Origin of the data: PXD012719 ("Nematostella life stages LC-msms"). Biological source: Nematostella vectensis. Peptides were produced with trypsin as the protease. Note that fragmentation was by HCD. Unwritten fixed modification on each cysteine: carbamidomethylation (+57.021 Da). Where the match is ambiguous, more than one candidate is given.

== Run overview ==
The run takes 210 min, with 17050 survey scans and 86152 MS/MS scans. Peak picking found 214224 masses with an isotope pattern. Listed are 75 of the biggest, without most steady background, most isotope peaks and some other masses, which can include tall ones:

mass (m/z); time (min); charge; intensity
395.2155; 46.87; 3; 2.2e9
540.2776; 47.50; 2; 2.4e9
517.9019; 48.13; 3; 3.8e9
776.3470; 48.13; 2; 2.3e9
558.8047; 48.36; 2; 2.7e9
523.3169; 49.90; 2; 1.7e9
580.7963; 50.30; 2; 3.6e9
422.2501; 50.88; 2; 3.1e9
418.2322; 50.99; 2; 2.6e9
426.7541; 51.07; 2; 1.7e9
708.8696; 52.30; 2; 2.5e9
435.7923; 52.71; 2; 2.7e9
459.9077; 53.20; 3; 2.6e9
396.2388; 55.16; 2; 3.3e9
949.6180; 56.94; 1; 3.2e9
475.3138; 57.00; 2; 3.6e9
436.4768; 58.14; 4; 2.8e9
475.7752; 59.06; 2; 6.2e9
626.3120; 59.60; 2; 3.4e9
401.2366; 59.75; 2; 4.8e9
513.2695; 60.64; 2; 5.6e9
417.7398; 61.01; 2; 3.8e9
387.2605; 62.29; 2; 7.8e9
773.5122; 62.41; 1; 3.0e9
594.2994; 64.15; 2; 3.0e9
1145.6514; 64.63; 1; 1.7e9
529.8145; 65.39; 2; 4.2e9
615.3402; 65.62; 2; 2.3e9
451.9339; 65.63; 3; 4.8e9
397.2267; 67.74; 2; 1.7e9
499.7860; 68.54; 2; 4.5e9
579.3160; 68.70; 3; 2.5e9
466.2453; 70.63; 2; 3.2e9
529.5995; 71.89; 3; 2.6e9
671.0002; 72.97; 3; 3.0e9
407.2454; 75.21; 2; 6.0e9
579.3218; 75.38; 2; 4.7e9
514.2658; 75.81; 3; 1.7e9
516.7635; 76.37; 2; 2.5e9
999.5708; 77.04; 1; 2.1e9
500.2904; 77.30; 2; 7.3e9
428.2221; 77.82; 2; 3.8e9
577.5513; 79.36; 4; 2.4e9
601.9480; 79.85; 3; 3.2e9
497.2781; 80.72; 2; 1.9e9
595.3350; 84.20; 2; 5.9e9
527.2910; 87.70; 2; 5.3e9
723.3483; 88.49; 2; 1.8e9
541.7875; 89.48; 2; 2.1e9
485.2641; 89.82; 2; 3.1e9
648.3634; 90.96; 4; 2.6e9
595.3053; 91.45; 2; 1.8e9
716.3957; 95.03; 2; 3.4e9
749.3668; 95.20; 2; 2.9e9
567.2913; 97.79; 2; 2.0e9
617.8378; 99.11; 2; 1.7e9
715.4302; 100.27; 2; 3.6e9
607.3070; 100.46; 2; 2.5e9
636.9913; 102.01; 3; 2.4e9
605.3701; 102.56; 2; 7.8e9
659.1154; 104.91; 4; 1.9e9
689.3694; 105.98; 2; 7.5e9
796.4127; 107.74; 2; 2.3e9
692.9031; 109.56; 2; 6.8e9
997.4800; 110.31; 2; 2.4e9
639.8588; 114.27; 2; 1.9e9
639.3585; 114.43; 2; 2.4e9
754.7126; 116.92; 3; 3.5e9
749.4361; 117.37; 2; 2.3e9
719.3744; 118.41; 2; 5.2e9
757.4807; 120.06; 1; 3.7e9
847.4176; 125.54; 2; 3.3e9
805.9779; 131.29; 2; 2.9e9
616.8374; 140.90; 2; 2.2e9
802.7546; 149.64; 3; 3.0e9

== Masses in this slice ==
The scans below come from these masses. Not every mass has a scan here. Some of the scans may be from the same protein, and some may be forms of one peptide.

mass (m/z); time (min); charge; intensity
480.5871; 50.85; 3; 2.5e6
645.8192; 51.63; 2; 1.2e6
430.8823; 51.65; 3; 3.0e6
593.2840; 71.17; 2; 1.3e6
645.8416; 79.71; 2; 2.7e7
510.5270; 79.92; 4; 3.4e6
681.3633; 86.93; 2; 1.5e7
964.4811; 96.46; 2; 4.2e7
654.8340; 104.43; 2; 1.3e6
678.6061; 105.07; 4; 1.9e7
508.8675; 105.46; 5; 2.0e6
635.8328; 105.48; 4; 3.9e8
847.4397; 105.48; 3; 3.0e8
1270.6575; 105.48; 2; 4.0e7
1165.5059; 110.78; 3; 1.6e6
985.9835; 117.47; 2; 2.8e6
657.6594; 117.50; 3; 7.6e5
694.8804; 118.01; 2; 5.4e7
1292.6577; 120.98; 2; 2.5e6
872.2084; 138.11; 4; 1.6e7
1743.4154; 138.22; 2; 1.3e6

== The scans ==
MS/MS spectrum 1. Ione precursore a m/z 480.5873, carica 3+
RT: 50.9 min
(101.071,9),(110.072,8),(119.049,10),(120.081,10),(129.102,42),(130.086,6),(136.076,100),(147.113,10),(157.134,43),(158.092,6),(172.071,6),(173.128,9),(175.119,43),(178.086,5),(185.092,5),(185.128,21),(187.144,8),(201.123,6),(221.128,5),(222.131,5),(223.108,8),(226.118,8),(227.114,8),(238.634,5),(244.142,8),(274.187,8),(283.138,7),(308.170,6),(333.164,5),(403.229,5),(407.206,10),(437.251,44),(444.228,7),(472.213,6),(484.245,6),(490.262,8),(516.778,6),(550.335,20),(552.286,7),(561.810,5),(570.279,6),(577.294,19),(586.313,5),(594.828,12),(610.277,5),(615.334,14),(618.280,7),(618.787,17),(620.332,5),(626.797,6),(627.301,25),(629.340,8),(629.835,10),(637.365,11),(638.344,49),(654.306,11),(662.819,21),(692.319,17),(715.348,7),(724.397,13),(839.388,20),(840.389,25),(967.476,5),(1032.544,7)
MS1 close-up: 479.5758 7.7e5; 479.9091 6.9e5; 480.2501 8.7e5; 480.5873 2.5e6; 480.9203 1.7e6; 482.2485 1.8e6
Suggested sequence: YSRPPNSSIYVR via the M+1 peak
Reliability: high, 99%
Fragment annotation: 136.076 -> imm Y | 158.092 -> y1-NH3 | 173.128 -> int SI-CO | 175.119 -> y1 | 201.123 -> int SI | 223.108 -> a2 | 244.142 -> int SR | 274.187 -> y2 | 407.206 -> b3 | 437.251 -> y3 | 516.778 -> y9^2 | 550.335 -> y4 | 586.313 -> y10-NH3^2 | 594.828 -> y10^2 | 629.340 -> y11-H2O^2 | 629.835 -> y11-NH3^2 | 637.365 -> y5 | 638.344 -> y11^2 | 715.348 -> b6 | 724.397 -> y6 | 1032.544 -> y9

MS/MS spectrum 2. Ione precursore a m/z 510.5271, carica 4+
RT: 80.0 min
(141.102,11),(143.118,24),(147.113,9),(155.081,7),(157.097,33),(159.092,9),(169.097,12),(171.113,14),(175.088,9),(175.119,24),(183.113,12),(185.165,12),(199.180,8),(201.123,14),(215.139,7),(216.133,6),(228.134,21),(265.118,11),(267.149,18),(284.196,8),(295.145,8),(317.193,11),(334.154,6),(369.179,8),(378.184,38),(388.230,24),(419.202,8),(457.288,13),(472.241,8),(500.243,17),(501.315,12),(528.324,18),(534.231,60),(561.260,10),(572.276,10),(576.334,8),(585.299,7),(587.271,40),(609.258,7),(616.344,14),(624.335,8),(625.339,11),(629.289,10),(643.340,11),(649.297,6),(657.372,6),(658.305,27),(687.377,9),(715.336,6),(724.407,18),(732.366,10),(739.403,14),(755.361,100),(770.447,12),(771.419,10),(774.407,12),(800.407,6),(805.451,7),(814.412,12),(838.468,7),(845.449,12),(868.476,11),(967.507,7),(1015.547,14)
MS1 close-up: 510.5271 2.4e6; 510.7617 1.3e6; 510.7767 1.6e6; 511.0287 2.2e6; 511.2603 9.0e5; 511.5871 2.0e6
Suggested sequence: GVAVIINNKDFLPASGMHR
Reliability: fairly high, 90%
Fragment annotation: 157.097 -> b2 | 175.119 -> y1 | 228.134 -> b3 | 284.196 -> int AVI | 369.179 -> y7-H2O^2 | 378.184 -> y7^2 | 500.243 -> y4 | 587.271 -> y5 | 658.305 -> y6 | 755.361 -> y7 | 800.407 -> y14^2

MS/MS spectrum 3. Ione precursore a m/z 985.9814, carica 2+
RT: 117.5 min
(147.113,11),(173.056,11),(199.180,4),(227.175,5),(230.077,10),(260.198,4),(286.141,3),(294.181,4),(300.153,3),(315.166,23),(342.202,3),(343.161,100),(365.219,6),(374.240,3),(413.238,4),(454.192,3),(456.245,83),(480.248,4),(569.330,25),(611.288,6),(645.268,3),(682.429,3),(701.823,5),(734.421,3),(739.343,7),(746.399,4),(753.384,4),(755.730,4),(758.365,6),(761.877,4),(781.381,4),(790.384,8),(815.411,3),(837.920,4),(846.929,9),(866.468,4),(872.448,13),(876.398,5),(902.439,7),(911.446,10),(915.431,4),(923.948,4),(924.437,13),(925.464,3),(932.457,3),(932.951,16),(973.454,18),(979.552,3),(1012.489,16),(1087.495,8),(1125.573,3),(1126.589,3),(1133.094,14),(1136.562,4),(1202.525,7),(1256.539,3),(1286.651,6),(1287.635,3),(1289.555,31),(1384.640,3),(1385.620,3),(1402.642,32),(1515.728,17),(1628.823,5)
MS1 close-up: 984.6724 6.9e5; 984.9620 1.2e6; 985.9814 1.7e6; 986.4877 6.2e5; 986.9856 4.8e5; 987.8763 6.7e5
Suggested sequence: [+43.0058]-ADLLIISDNPHQMDAFK
Reliability: fairly high, 90%
Fragment annotation: 147.113 -> y1 | 199.180 -> int LL-CO | 227.175 -> int LL | 230.077 -> b2 | 294.181 -> y2 | 315.166 -> a3 | 342.202 -> int DLL | 343.161 -> b3 | 365.219 -> y3 | 456.245 -> b4 | 480.248 -> y4 | 569.330 -> b5 | 611.288 -> y5 | 701.823 -> y12^2 | 739.343 -> y6 | 758.365 -> y13^2 | 866.468 -> b8-H2O | 876.398 -> y7 | 973.454 -> y8 | 1087.495 -> y9 | 1202.525 -> y10 | 1289.555 -> y11 | 1384.640 -> y12-H2O | 1385.620 -> y12-NH3 | 1402.642 -> y12 | 1515.728 -> y13

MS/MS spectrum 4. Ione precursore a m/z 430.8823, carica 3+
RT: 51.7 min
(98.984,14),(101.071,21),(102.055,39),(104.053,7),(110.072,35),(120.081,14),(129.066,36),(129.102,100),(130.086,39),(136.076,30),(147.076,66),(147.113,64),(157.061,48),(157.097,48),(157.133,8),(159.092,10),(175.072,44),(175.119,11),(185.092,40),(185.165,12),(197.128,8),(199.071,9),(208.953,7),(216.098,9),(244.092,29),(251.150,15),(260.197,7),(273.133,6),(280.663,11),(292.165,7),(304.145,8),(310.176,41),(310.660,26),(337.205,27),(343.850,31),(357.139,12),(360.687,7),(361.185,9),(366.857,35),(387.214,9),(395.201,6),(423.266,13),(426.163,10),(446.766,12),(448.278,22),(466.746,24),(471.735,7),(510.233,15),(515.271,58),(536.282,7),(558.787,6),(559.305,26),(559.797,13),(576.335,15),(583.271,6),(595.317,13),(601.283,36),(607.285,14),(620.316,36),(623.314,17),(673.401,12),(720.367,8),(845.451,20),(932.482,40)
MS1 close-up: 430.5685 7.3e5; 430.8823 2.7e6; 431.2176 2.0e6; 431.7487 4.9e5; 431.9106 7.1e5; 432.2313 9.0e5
Suggested sequence: SSSPSGDLHIYK
Reliability: high, 99%
Fragment annotation: 110.072 -> imm H | 129.102 -> y1-H2O | 130.086 -> y1-NH3 | 136.076 -> imm Y | 147.076 -> a2 | 147.113 -> y1 | 157.061 -> b2-H2O | 157.097 -> int SP-CO | 175.072 -> b2 | 185.092 -> int SP | 244.092 -> b3-H2O | 251.150 -> int LH | 280.663 -> y4^2 | 292.165 -> y2-H2O | 310.176 -> y2 | 337.205 -> y5^2 | 343.850 -> y9^3 | 357.139 -> int PSGD | 466.746 -> y8^2 | 515.271 -> y9^2 | 558.787 -> y10^2 | 607.285 -> int PSGDLH | 673.401 -> y5 | 845.451 -> y7 | 932.482 -> y8

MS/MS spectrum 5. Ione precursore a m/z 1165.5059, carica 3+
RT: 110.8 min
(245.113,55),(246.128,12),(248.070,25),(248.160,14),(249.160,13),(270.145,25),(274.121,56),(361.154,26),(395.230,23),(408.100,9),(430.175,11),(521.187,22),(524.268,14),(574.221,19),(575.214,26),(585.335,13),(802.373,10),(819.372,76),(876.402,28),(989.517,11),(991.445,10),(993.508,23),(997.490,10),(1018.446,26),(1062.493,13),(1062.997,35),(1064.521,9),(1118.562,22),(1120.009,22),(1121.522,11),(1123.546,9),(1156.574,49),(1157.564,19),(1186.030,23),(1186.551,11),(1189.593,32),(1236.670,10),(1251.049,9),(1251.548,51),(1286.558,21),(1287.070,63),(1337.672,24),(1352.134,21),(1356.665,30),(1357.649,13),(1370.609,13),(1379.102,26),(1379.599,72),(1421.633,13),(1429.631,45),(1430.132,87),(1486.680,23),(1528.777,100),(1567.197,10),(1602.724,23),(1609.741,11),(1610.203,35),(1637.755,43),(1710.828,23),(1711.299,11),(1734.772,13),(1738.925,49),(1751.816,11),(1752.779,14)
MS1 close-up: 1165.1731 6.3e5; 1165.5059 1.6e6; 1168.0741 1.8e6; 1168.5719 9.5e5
Suggested sequence: LCSCITGQAMMDCLVNPPRPGDESYDEFTK via the M+3 peak
Reliability: medium, 70%
Lower-ranked matches: LCSCITGQ[+0.9840]AMMDCLVNPPRPGDESYDEFTK via the M+2 peak - very low, 20%; LCSCITGQAMMDCLVN[+0.9840]PPRPGDESYDEFTK via the M+2 peak - very low, 10%
Either deamidation, or the instrument picked a heavier isotope.
Fragment annotation, assuming the first: 246.128 -> a2 | 248.160 -> y2 | 274.121 -> b2 | 361.154 -> b3 | 395.230 -> y3 | 408.100 -> int CSC | 521.187 -> b4 | 524.268 -> y4 | 802.373 -> y6 | 819.372 -> y14^2 | 876.402 -> y15^2 | 991.445 -> b9 | 1018.446 -> y8 | 1062.493 -> y18^2 | 1062.997 -> y18^2 13C | 1120.009 -> y19^2 | 1251.049 -> y21^2 | 1251.548 -> y21^2 13C | 1286.558 -> y22^2 | 1287.070 -> y22^2 13C | 1370.609 -> y24-NH3^2 | 1379.102 -> y24^2 | 1379.599 -> y24^2 13C | 1429.631 -> y25^2 | 1430.132 -> y25^2 13C | 1637.755 -> y14 | 1734.772 -> y15-NH3 | 1751.816 -> y15

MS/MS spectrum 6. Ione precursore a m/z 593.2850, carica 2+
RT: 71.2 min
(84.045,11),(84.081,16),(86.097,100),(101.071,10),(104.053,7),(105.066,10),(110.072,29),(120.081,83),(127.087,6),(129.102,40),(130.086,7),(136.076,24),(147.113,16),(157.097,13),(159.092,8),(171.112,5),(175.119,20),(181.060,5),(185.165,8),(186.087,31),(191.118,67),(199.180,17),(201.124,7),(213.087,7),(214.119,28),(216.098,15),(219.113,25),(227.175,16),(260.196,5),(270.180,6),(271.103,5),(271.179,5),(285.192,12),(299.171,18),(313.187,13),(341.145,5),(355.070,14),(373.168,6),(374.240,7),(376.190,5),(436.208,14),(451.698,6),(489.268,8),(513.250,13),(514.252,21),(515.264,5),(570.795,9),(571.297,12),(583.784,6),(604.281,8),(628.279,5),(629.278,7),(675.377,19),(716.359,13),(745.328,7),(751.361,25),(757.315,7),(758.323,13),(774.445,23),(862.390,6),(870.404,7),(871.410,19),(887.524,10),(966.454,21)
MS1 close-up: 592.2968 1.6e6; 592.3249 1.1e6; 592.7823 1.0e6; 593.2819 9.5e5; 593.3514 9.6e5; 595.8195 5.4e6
Suggested sequence: AFSQFDDNLK via the M+1 peak
Reliability: fairly high, 95%
Fragment annotation: 84.045 -> imm Q-NH3 | 84.081 -> imm K-NH3 | 86.097 -> imm L/I | 101.071 -> imm Q | 120.081 -> imm F | 129.102 -> y1-H2O | 130.086 -> y1-NH3 | 147.113 -> y1 | 191.118 -> a2 | 219.113 -> b2 | 260.196 -> y2 | 374.240 -> y3 | 489.268 -> y4 | 751.361 -> y6 | 862.390 -> y7-NH3 | 966.454 -> y8

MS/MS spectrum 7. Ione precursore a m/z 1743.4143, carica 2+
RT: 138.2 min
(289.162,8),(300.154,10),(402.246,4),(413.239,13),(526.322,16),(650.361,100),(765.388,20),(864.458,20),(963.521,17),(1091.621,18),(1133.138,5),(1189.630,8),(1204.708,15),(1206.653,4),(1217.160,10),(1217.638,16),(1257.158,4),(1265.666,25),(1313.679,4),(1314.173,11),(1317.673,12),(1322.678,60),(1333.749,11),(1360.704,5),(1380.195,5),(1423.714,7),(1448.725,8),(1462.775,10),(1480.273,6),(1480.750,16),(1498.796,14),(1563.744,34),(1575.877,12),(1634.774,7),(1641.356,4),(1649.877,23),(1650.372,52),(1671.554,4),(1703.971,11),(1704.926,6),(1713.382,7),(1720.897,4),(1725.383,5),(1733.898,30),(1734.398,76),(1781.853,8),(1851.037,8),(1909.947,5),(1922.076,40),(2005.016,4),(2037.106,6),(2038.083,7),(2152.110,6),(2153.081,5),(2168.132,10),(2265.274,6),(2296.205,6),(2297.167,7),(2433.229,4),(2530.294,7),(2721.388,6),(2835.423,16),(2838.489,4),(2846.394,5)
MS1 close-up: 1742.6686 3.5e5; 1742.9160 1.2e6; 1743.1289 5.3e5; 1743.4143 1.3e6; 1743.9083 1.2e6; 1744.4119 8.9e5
Suggested sequence: ADLLIISDNPHQMDAFKLEEIKVVDTFLGGR via the M+1 peak
Reliability: high, 99%
Fragment annotation: 289.162 -> y3 | 300.154 -> b3 | 402.246 -> y4 | 413.239 -> b4 | 526.322 -> b5 | 650.361 -> y6 | 765.388 -> y7 | 864.458 -> y8 | 963.521 -> y9 | 1091.621 -> y10 | 1189.630 -> b11 | 1204.708 -> y11 | 1257.158 -> y22-NH3^2 | 1265.666 -> y22^2 | 1313.679 -> y23-H2O^2 | 1314.173 -> y23-NH3^2 | 1317.673 -> b12 | 1322.678 -> y23^2 | 1333.749 -> y12 | 1360.704 -> b24^2 | 1380.195 -> y24^2 | 1423.714 -> y25^2 | 1448.725 -> b13 | 1462.775 -> y13 | 1480.273 -> y26^2 | 1563.744 -> b14 | 1575.877 -> y14 | 1634.774 -> b15 | 1641.356 -> y29-NH3^2 | 1649.877 -> y29^2 | 1650.372 -> y29^2 13C | 1703.971 -> y15 | 1733.898 -> precursor-H2O^2 | 1734.398 -> precursor-NH3^2 | 1781.853 -> b16 | 1851.037 -> y16 | 1909.947 -> b17 | 1922.076 -> y17 | 2005.016 -> b18-H2O | 2037.106 -> y18 | 2168.132 -> y19 | 2296.205 -> y20 | 2433.229 -> y21 | 2530.294 -> y22 | 2835.423 -> b25 | 2846.394 -> y25

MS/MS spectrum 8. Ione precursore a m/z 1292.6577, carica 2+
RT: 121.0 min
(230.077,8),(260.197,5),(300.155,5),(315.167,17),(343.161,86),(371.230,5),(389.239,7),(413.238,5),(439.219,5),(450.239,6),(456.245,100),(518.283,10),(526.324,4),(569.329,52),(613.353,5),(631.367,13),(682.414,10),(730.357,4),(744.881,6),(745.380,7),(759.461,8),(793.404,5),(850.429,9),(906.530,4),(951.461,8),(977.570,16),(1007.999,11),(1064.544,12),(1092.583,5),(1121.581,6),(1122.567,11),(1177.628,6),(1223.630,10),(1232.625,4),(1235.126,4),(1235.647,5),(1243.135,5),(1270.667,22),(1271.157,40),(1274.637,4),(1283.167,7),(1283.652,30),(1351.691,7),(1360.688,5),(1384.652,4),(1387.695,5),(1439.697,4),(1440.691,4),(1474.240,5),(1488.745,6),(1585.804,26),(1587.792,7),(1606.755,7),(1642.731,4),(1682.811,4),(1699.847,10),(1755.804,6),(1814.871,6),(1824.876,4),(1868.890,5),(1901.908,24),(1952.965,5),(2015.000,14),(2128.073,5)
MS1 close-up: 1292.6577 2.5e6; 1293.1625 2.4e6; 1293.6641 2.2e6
Suggested sequence: ADLLIIS[+27.9949]DNP[+15.9949]HQMDAFKLEEIK
Reliability: medium, 75%
Fragment annotation: 260.197 -> y2 | 300.155 -> b3 | 371.230 -> y3-H2O | 389.239 -> y3 | 413.238 -> b4 | 518.283 -> y4 | 526.324 -> b5 | 613.353 -> y5-H2O | 631.367 -> y5 | 744.881 -> y12^2 | 745.380 -> y12^2 13C | 759.461 -> y6 | 906.530 -> y7 | 977.570 -> y8 | 1092.583 -> y9 | 1223.630 -> y10 | 1283.652 -> precursor-H2O^2 | 1351.691 -> y11 | 1488.745 -> y12

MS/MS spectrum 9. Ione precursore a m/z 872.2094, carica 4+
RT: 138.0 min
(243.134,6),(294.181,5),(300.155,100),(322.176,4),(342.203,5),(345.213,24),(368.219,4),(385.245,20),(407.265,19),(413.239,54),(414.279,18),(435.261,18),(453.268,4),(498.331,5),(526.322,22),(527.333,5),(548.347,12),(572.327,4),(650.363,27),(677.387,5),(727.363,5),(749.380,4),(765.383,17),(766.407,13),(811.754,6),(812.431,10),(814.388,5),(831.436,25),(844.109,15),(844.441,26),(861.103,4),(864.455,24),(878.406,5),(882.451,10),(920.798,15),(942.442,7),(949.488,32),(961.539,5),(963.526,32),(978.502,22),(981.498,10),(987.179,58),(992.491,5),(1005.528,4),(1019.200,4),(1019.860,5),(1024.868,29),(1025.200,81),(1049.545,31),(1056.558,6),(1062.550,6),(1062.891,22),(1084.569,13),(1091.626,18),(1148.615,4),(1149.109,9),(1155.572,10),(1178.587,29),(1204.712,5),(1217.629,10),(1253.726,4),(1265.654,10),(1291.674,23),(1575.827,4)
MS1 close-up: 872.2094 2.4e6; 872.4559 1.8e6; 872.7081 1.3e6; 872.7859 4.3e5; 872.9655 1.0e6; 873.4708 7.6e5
Suggested sequence: ADLLIISDNPHQMDAFKLEEIKVVDTFLGGR via the M+1 peak
Reliability: fairly high, 95%
Fragment annotation: 243.134 -> int LE | 300.155 -> b3 | 342.203 -> int DLL | 385.245 -> a4 | 413.239 -> b4 | 498.331 -> a5 | 526.322 -> b5 | 650.363 -> y6 | 765.383 -> y7 | 811.754 -> y21^3 | 844.109 -> y22^3 | 844.441 -> y22^3 13C | 864.455 -> y8 | 949.488 -> y25^3 | 961.539 -> y17^2 | 963.526 -> y9 | 987.179 -> y26^3 | 1024.868 -> y27^3 | 1025.200 -> y27^3 13C | 1062.550 -> y28^3 | 1062.891 -> y28^3 13C | 1084.569 -> y19^2 | 1091.626 -> y10 | 1148.615 -> y20^2 | 1149.109 -> y20^2 13C | 1204.712 -> y11 | 1265.654 -> y22^2

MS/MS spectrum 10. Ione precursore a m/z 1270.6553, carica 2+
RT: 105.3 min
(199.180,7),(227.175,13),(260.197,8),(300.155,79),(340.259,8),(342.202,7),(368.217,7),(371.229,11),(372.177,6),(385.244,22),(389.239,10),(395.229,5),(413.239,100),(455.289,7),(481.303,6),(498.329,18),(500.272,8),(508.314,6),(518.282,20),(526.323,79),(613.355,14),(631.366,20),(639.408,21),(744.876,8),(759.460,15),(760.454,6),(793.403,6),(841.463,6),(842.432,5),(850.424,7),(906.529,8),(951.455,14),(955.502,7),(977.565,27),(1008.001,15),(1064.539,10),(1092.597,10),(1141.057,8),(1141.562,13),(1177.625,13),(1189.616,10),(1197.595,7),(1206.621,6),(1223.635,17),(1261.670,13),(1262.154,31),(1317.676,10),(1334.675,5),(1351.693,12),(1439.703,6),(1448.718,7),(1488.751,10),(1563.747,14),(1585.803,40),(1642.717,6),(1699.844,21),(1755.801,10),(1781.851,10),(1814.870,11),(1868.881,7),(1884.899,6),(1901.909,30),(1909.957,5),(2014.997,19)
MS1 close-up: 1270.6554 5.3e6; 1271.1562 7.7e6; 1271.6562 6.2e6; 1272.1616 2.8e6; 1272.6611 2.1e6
Suggested sequence: ADLLIISDNPHQMDAFKLEEIK
Reliability: high, 99%
Fragment annotation: 199.180 -> int LL-CO | 227.175 -> int LL | 260.197 -> y2 | 300.155 -> b3 | 340.259 -> int LLI | 342.202 -> int DLL | 371.229 -> y3-H2O | 372.177 -> int LEE | 385.244 -> a4 | 389.239 -> y3 | 395.229 -> b4-H2O | 413.239 -> b4 | 455.289 -> int DLLI | 498.329 -> a5 | 500.272 -> y4-H2O | 508.314 -> b5-H2O | 518.282 -> y4 | 526.323 -> b5 | 613.355 -> y5-H2O | 631.366 -> y5 | 639.408 -> b6 | 744.876 -> y12^2 | 759.460 -> y6 | 793.403 -> y13^2 | 841.463 -> b8 | 850.424 -> y14^2 | 906.529 -> y7 | 951.455 -> y16^2 | 955.502 -> b9 | 977.565 -> y8 | 1008.001 -> y17^2 | 1064.539 -> y18^2 | 1092.597 -> y9 | 1141.057 -> b20^2 | 1141.562 -> b20^2 13C | 1177.625 -> y20^2 | 1189.616 -> b11 | 1197.595 -> b21^2 | 1223.635 -> y10 | 1262.154 -> precursor-NH3^2 | 1317.676 -> b12 | 1334.675 -> y11-NH3 | 1351.693 -> y11 | 1448.718 -> b13 | 1488.751 -> y12 | 1563.747 -> b14 | 1585.803 -> y13 | 1699.844 -> y14 | 1781.851 -> b16 | 1814.870 -> y15 | 1901.909 -> y16 | 1909.957 -> b17 | 2014.997 -> y17

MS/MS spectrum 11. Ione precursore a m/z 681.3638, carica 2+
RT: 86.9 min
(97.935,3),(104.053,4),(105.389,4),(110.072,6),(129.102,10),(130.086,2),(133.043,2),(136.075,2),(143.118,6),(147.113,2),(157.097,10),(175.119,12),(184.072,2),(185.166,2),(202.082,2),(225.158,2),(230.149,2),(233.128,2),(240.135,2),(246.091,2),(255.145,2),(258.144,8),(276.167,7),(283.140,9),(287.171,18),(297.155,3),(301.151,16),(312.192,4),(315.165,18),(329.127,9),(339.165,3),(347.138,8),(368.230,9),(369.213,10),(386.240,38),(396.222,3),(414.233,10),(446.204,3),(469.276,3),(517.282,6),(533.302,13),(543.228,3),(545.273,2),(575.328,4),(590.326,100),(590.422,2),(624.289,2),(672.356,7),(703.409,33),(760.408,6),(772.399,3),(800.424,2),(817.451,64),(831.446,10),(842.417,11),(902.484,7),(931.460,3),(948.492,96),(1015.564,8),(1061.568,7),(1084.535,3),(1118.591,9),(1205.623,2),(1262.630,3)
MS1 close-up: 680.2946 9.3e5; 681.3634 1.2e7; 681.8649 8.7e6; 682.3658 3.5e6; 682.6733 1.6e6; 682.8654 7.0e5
Suggested sequence: VGSGIMNLGGSLTR
Reliability: high, 99%
Fragment annotation: 104.053 -> imm M | 129.102 -> a2 | 157.097 -> b2 | 175.119 -> y1 | 184.072 -> int GSG-H2O | 202.082 -> int GSG | 240.135 -> int SGI-H2O | 246.091 -> int MN | 258.144 -> int SGI | 276.167 -> y2 | 283.140 -> b4-H2O | 301.151 -> b4 | 315.165 -> int GSGI | 386.240 -> a5 | 396.222 -> b5-H2O | 414.233 -> b5 | 517.282 -> a6 | 533.302 -> y5 | 545.273 -> b6 | 590.326 -> y6 | 672.356 -> precursor-H2O^2 | 703.409 -> y7 | 772.399 -> b8 | 800.424 -> y8-NH3 | 817.451 -> y8 | 931.460 -> y9-NH3 | 948.492 -> y9 | 1061.568 -> y10 | 1118.591 -> y11 | 1205.623 -> y12 | 1262.630 -> y13

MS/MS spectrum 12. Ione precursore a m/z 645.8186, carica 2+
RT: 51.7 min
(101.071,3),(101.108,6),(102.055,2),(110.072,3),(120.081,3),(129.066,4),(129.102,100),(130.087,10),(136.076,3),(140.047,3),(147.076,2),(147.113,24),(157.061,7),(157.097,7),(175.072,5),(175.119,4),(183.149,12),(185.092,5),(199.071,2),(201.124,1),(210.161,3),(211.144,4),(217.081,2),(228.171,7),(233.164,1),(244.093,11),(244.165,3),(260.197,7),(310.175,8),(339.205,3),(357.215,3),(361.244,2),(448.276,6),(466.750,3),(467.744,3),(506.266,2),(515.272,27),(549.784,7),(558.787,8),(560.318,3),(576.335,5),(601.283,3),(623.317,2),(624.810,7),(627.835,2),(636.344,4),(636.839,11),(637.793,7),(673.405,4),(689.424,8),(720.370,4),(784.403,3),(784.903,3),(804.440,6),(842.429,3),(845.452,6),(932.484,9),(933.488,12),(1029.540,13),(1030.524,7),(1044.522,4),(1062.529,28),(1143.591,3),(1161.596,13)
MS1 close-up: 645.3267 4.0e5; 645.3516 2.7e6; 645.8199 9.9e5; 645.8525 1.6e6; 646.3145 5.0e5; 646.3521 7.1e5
Same neutral mass as scan 4, in a different charge state and at about the same time. The peaks in common include scan 4's y1, y2, y5, y7, y8, y8^2, y9^2 and y10^2.
Suggested sequence: SSSPSGDLHIYK
Reliability: high, 99%
Fragment annotation: 101.108 -> imm K | 110.072 -> imm H | 129.102 -> y1-H2O | 130.087 -> y1-NH3 | 136.076 -> imm Y | 147.076 -> a2 | 147.113 -> y1 | 157.061 -> b2-H2O | 175.072 -> b2 | 244.093 -> b3-H2O | 310.175 -> y2 | 466.750 -> y8^2 | 506.266 -> y9-H2O^2 | 515.272 -> y9^2 | 549.784 -> y10-H2O^2 | 558.787 -> y10^2 | 560.318 -> y4 | 673.405 -> y5 | 845.452 -> y7 | 932.484 -> y8 | 1029.540 -> y9

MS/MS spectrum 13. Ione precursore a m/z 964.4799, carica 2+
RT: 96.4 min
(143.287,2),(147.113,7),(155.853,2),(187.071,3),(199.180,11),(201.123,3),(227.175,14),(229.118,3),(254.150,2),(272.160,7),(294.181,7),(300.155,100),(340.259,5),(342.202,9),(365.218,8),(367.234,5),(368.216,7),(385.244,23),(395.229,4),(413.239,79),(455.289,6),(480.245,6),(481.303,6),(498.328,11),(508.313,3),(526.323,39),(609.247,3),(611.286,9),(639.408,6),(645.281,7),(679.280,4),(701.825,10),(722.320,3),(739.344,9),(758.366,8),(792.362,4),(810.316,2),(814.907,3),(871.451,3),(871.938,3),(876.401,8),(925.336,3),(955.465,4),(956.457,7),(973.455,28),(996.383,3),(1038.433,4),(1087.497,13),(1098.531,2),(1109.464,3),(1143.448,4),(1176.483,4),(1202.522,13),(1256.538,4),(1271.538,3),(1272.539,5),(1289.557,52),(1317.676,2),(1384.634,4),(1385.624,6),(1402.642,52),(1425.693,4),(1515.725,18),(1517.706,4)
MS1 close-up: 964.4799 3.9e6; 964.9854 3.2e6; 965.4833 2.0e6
Against scan 3, this peptide measures about 43.00 Da lighter. Recurring here: scan 3's y8, y9, y10, y11, y12, y12^2, y13 and y13^2. Shifted by that mass: scan 3's b2 to 187.071, b3 to 300.155, b4 to 413.239, b5 to 526.323.
Suggested sequence: ADLLIISDNPHQMDAFK
Reliability: high, 99%
Fragment annotation: 147.113 -> y1 | 187.071 -> b2 | 199.180 -> int LL-CO | 201.123 -> int IS | 227.175 -> int LL | 229.118 -> int DL | 272.160 -> a3 | 294.181 -> y2 | 300.155 -> b3 | 340.259 -> int LLI | 342.202 -> int DLL | 365.218 -> y3 | 385.244 -> a4 | 395.229 -> b4-H2O | 413.239 -> b4 | 455.289 -> int DLLI | 480.245 -> y4 | 498.328 -> a5 | 508.313 -> b5-H2O | 526.323 -> b5 | 609.247 -> int PHQMD | 611.286 -> y5 | 639.408 -> b6 | 645.281 -> y11^2 | 701.825 -> y12^2 | 722.320 -> y6-NH3 | 739.344 -> y6 | 758.366 -> y13^2 | 814.907 -> y14^2 | 871.451 -> y15^2 | 876.401 -> y7 | 973.455 -> y8 | 1087.497 -> y9 | 1202.522 -> y10 | 1271.538 -> y11-H2O | 1272.539 -> y11-NH3 | 1289.557 -> y11 | 1317.676 -> b12 | 1384.634 -> y12-H2O | 1385.624 -> y12-NH3 | 1402.642 -> y12 | 1515.725 -> y13

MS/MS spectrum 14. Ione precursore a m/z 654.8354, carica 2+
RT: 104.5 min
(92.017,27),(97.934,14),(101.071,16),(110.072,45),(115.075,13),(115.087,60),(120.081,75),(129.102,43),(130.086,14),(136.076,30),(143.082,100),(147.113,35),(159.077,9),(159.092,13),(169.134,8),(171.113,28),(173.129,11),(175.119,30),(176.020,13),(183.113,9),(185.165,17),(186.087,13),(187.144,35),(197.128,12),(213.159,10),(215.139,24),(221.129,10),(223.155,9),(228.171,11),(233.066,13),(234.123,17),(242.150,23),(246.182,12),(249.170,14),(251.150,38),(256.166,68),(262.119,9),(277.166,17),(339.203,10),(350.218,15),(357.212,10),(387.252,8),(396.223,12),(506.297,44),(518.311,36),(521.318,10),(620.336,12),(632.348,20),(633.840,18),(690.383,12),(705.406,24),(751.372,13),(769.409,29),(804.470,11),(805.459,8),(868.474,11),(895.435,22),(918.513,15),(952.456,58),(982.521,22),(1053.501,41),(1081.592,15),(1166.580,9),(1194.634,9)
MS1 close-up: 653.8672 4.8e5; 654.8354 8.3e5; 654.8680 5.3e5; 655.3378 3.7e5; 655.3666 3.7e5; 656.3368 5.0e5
Suggested sequence: [+43.0058]-VLTGGSMNPYVK
Reliability: fairly high, 90%
Fragment annotation: 115.087 -> a1 | 129.102 -> y1-H2O | 130.086 -> y1-NH3 | 136.076 -> imm Y | 143.082 -> b1 | 147.113 -> y1 | 228.171 -> a2 | 246.182 -> y2 | 256.166 -> b2 | 339.203 -> b3-H2O | 357.212 -> b3 | 396.223 -> b4-H2O | 506.297 -> y4 | 620.336 -> y5 | 895.435 -> y8 | 952.456 -> y9 | 1053.501 -> y10 | 1166.580 -> y11

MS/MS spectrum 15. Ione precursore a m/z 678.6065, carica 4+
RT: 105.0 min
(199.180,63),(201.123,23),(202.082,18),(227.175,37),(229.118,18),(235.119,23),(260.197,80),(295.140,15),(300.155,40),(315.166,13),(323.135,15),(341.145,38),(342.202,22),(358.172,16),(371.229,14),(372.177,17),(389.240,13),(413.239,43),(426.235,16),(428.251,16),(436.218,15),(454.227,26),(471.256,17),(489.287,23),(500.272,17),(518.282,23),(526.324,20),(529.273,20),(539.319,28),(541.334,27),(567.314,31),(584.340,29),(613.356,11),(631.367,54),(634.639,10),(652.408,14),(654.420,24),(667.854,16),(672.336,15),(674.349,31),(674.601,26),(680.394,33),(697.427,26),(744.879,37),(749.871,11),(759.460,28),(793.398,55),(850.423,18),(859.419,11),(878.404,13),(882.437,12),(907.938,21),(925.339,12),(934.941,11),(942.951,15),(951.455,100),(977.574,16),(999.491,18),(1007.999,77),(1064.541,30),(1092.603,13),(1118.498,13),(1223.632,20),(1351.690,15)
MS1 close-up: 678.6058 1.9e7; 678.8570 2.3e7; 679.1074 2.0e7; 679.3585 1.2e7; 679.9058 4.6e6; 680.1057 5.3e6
Relative to scan 10, this peptide measures about 171.10 Da heavier. The peaks in common include scan 10's y8, y10, y11, y13^2, y14^2, y16^2, y17^2 and y18^2. Moved by the same mass: that scan's b3 to 471.256 (b4 here), b4 to 584.340 (b5 here), b5 to 697.427 (b6 here).
Suggested sequence: [+43.0058]-KADLLIISDNPHQMDAFKLEEIK
Reliability: medium, 65%
Lower-ranked matches: K[+43.0058]ADLLIISDNPHQMDAFKLEEIK - very low, 20%
These differ only in where the modification sits.
Fragment annotation, assuming the first: 199.180 -> int LL-CO | 201.123 -> int IS | 227.175 -> int LL | 229.118 -> int DL | 235.119 -> int PH | 260.197 -> y2 | 300.155 -> int ADL | 341.145 -> b3-NH3 | 342.202 -> int DLL | 358.172 -> b3 | 371.229 -> y3-H2O | 372.177 -> int LEE | 389.240 -> y3 | 413.239 -> int ADLL | 454.227 -> b4-NH3 | 471.256 -> b4 | 489.287 -> y8^2 | 500.272 -> y4-H2O | 518.282 -> y4 | 529.273 -> y13^3 | 567.314 -> b5-NH3 | 584.340 -> b5 | 613.356 -> y5-H2O | 631.367 -> y5 | 634.639 -> y16^3 | 672.336 -> y17^3 | 674.349 -> precursor-NH3^4 | 674.601 -> precursor-NH3^4 13C | 680.394 -> b6-NH3 | 697.427 -> b6 | 759.460 -> y6 | 793.398 -> y13^2 | 850.423 -> y14^2 | 859.419 -> b15-NH3^2 | 907.938 -> y15^2 | 942.951 -> y16-NH3^2 | 951.455 -> y16^2 | 977.574 -> y8 | 999.491 -> y17-NH3^2 | 1007.999 -> y17^2 | 1064.541 -> y18^2 | 1223.632 -> y10 | 1351.690 -> y11

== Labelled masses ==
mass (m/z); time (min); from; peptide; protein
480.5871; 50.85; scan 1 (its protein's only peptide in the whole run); YSRPPNSSIYVR via the M+1 peak; Serine/arginine-rich splicing factor 10 (A7RH27) (rests on one peptide)
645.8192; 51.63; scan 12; SSSPSGDLHIYK; Caspase-3 (A7S364)
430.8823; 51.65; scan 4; SSSPSGDLHIYK; Caspase-3 (A7S364)
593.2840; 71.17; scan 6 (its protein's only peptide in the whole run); AFSQFDDNLK via the M+1 peak; Phosphodiesterase (A7S9Q1) (rests on one peptide)
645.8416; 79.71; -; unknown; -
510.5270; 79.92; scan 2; GVAVIINNKDFLPASGMHR; Caspase-3 (A7S364)
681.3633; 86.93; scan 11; VGSGIMNLGGSLTR; capZ beta
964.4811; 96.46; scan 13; ADLLIISDNPHQMDAFK; Amidohydrolase 3 domain-containing protein (A7RVE1)
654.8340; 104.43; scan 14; [+43.0058]-VLTGGSMNPYVK; alanine transaminase (A7T0S1)
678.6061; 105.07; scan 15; [+43.0058]-KADLLIISDNPHQMDAFKLEEIK (site uncertain); Amidohydrolase 3 domain-containing protein (A7RVE1)
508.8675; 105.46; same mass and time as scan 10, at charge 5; ADLLIISDNPHQMDAFKLEEIK; Amidohydrolase 3 domain-containing protein (A7RVE1)
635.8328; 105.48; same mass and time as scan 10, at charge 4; ADLLIISDNPHQMDAFKLEEIK; Amidohydrolase 3 domain-containing protein (A7RVE1)
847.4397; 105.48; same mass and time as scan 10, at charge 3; ADLLIISDNPHQMDAFKLEEIK; Amidohydrolase 3 domain-containing protein (A7RVE1)
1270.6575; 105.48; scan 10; ADLLIISDNPHQMDAFKLEEIK; Amidohydrolase 3 domain-containing protein (A7RVE1)
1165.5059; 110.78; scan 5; LCSCITGQAMMDCLVNPPRPGDESYDEFTK via the M+3 peak (uncertain); alanine transaminase (A7T0S1)
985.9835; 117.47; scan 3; [+43.0058]-ADLLIISDNPHQMDAFK; Amidohydrolase 3 domain-containing protein (A7RVE1)
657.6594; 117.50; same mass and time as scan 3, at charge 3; [+43.0058]-ADLLIISDNPHQMDAFK; Amidohydrolase 3 domain-containing protein (A7RVE1)
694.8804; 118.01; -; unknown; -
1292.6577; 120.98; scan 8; ADLLIIS[+27.9949]DNP[+15.9949]HQMDAFKLEEIK (uncertain); Amidohydrolase 3 domain-containing protein (A7RVE1), if the peptide is right
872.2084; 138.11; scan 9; ADLLIISDNPHQMDAFKLEEIKVVDTFLGGR via the M+1 peak; Amidohydrolase 3 domain-containing protein (A7RVE1)
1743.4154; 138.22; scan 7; ADLLIISDNPHQMDAFKLEEIKVVDTFLGGR via the M+1 peak; Amidohydrolase 3 domain-containing protein (A7RVE1)

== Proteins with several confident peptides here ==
- Scans 2, 4 and 12: 2 peptides of Caspase-3 (NEMVEDRAFT_v1g234845, A7S364). These scans cover residues 138-149 and 156-174 of its 392 residues.
- Scans 3, 7, 9, 10, 13 and 15: 4 peptides of Amidohydrolase 3 domain-containing protein (NEMVEDRAFT_v1g202708, A7RVE1). These scans cover residues 520-551 of its 572 residues. Scan 8 may belong here too.
- Scans 5 and 14: 2 peptides of alanine transaminase (NEMVEDRAFT_v1g236165, A7T0S1). These scans cover residues 19-30 and 347-376 of its 496 residues.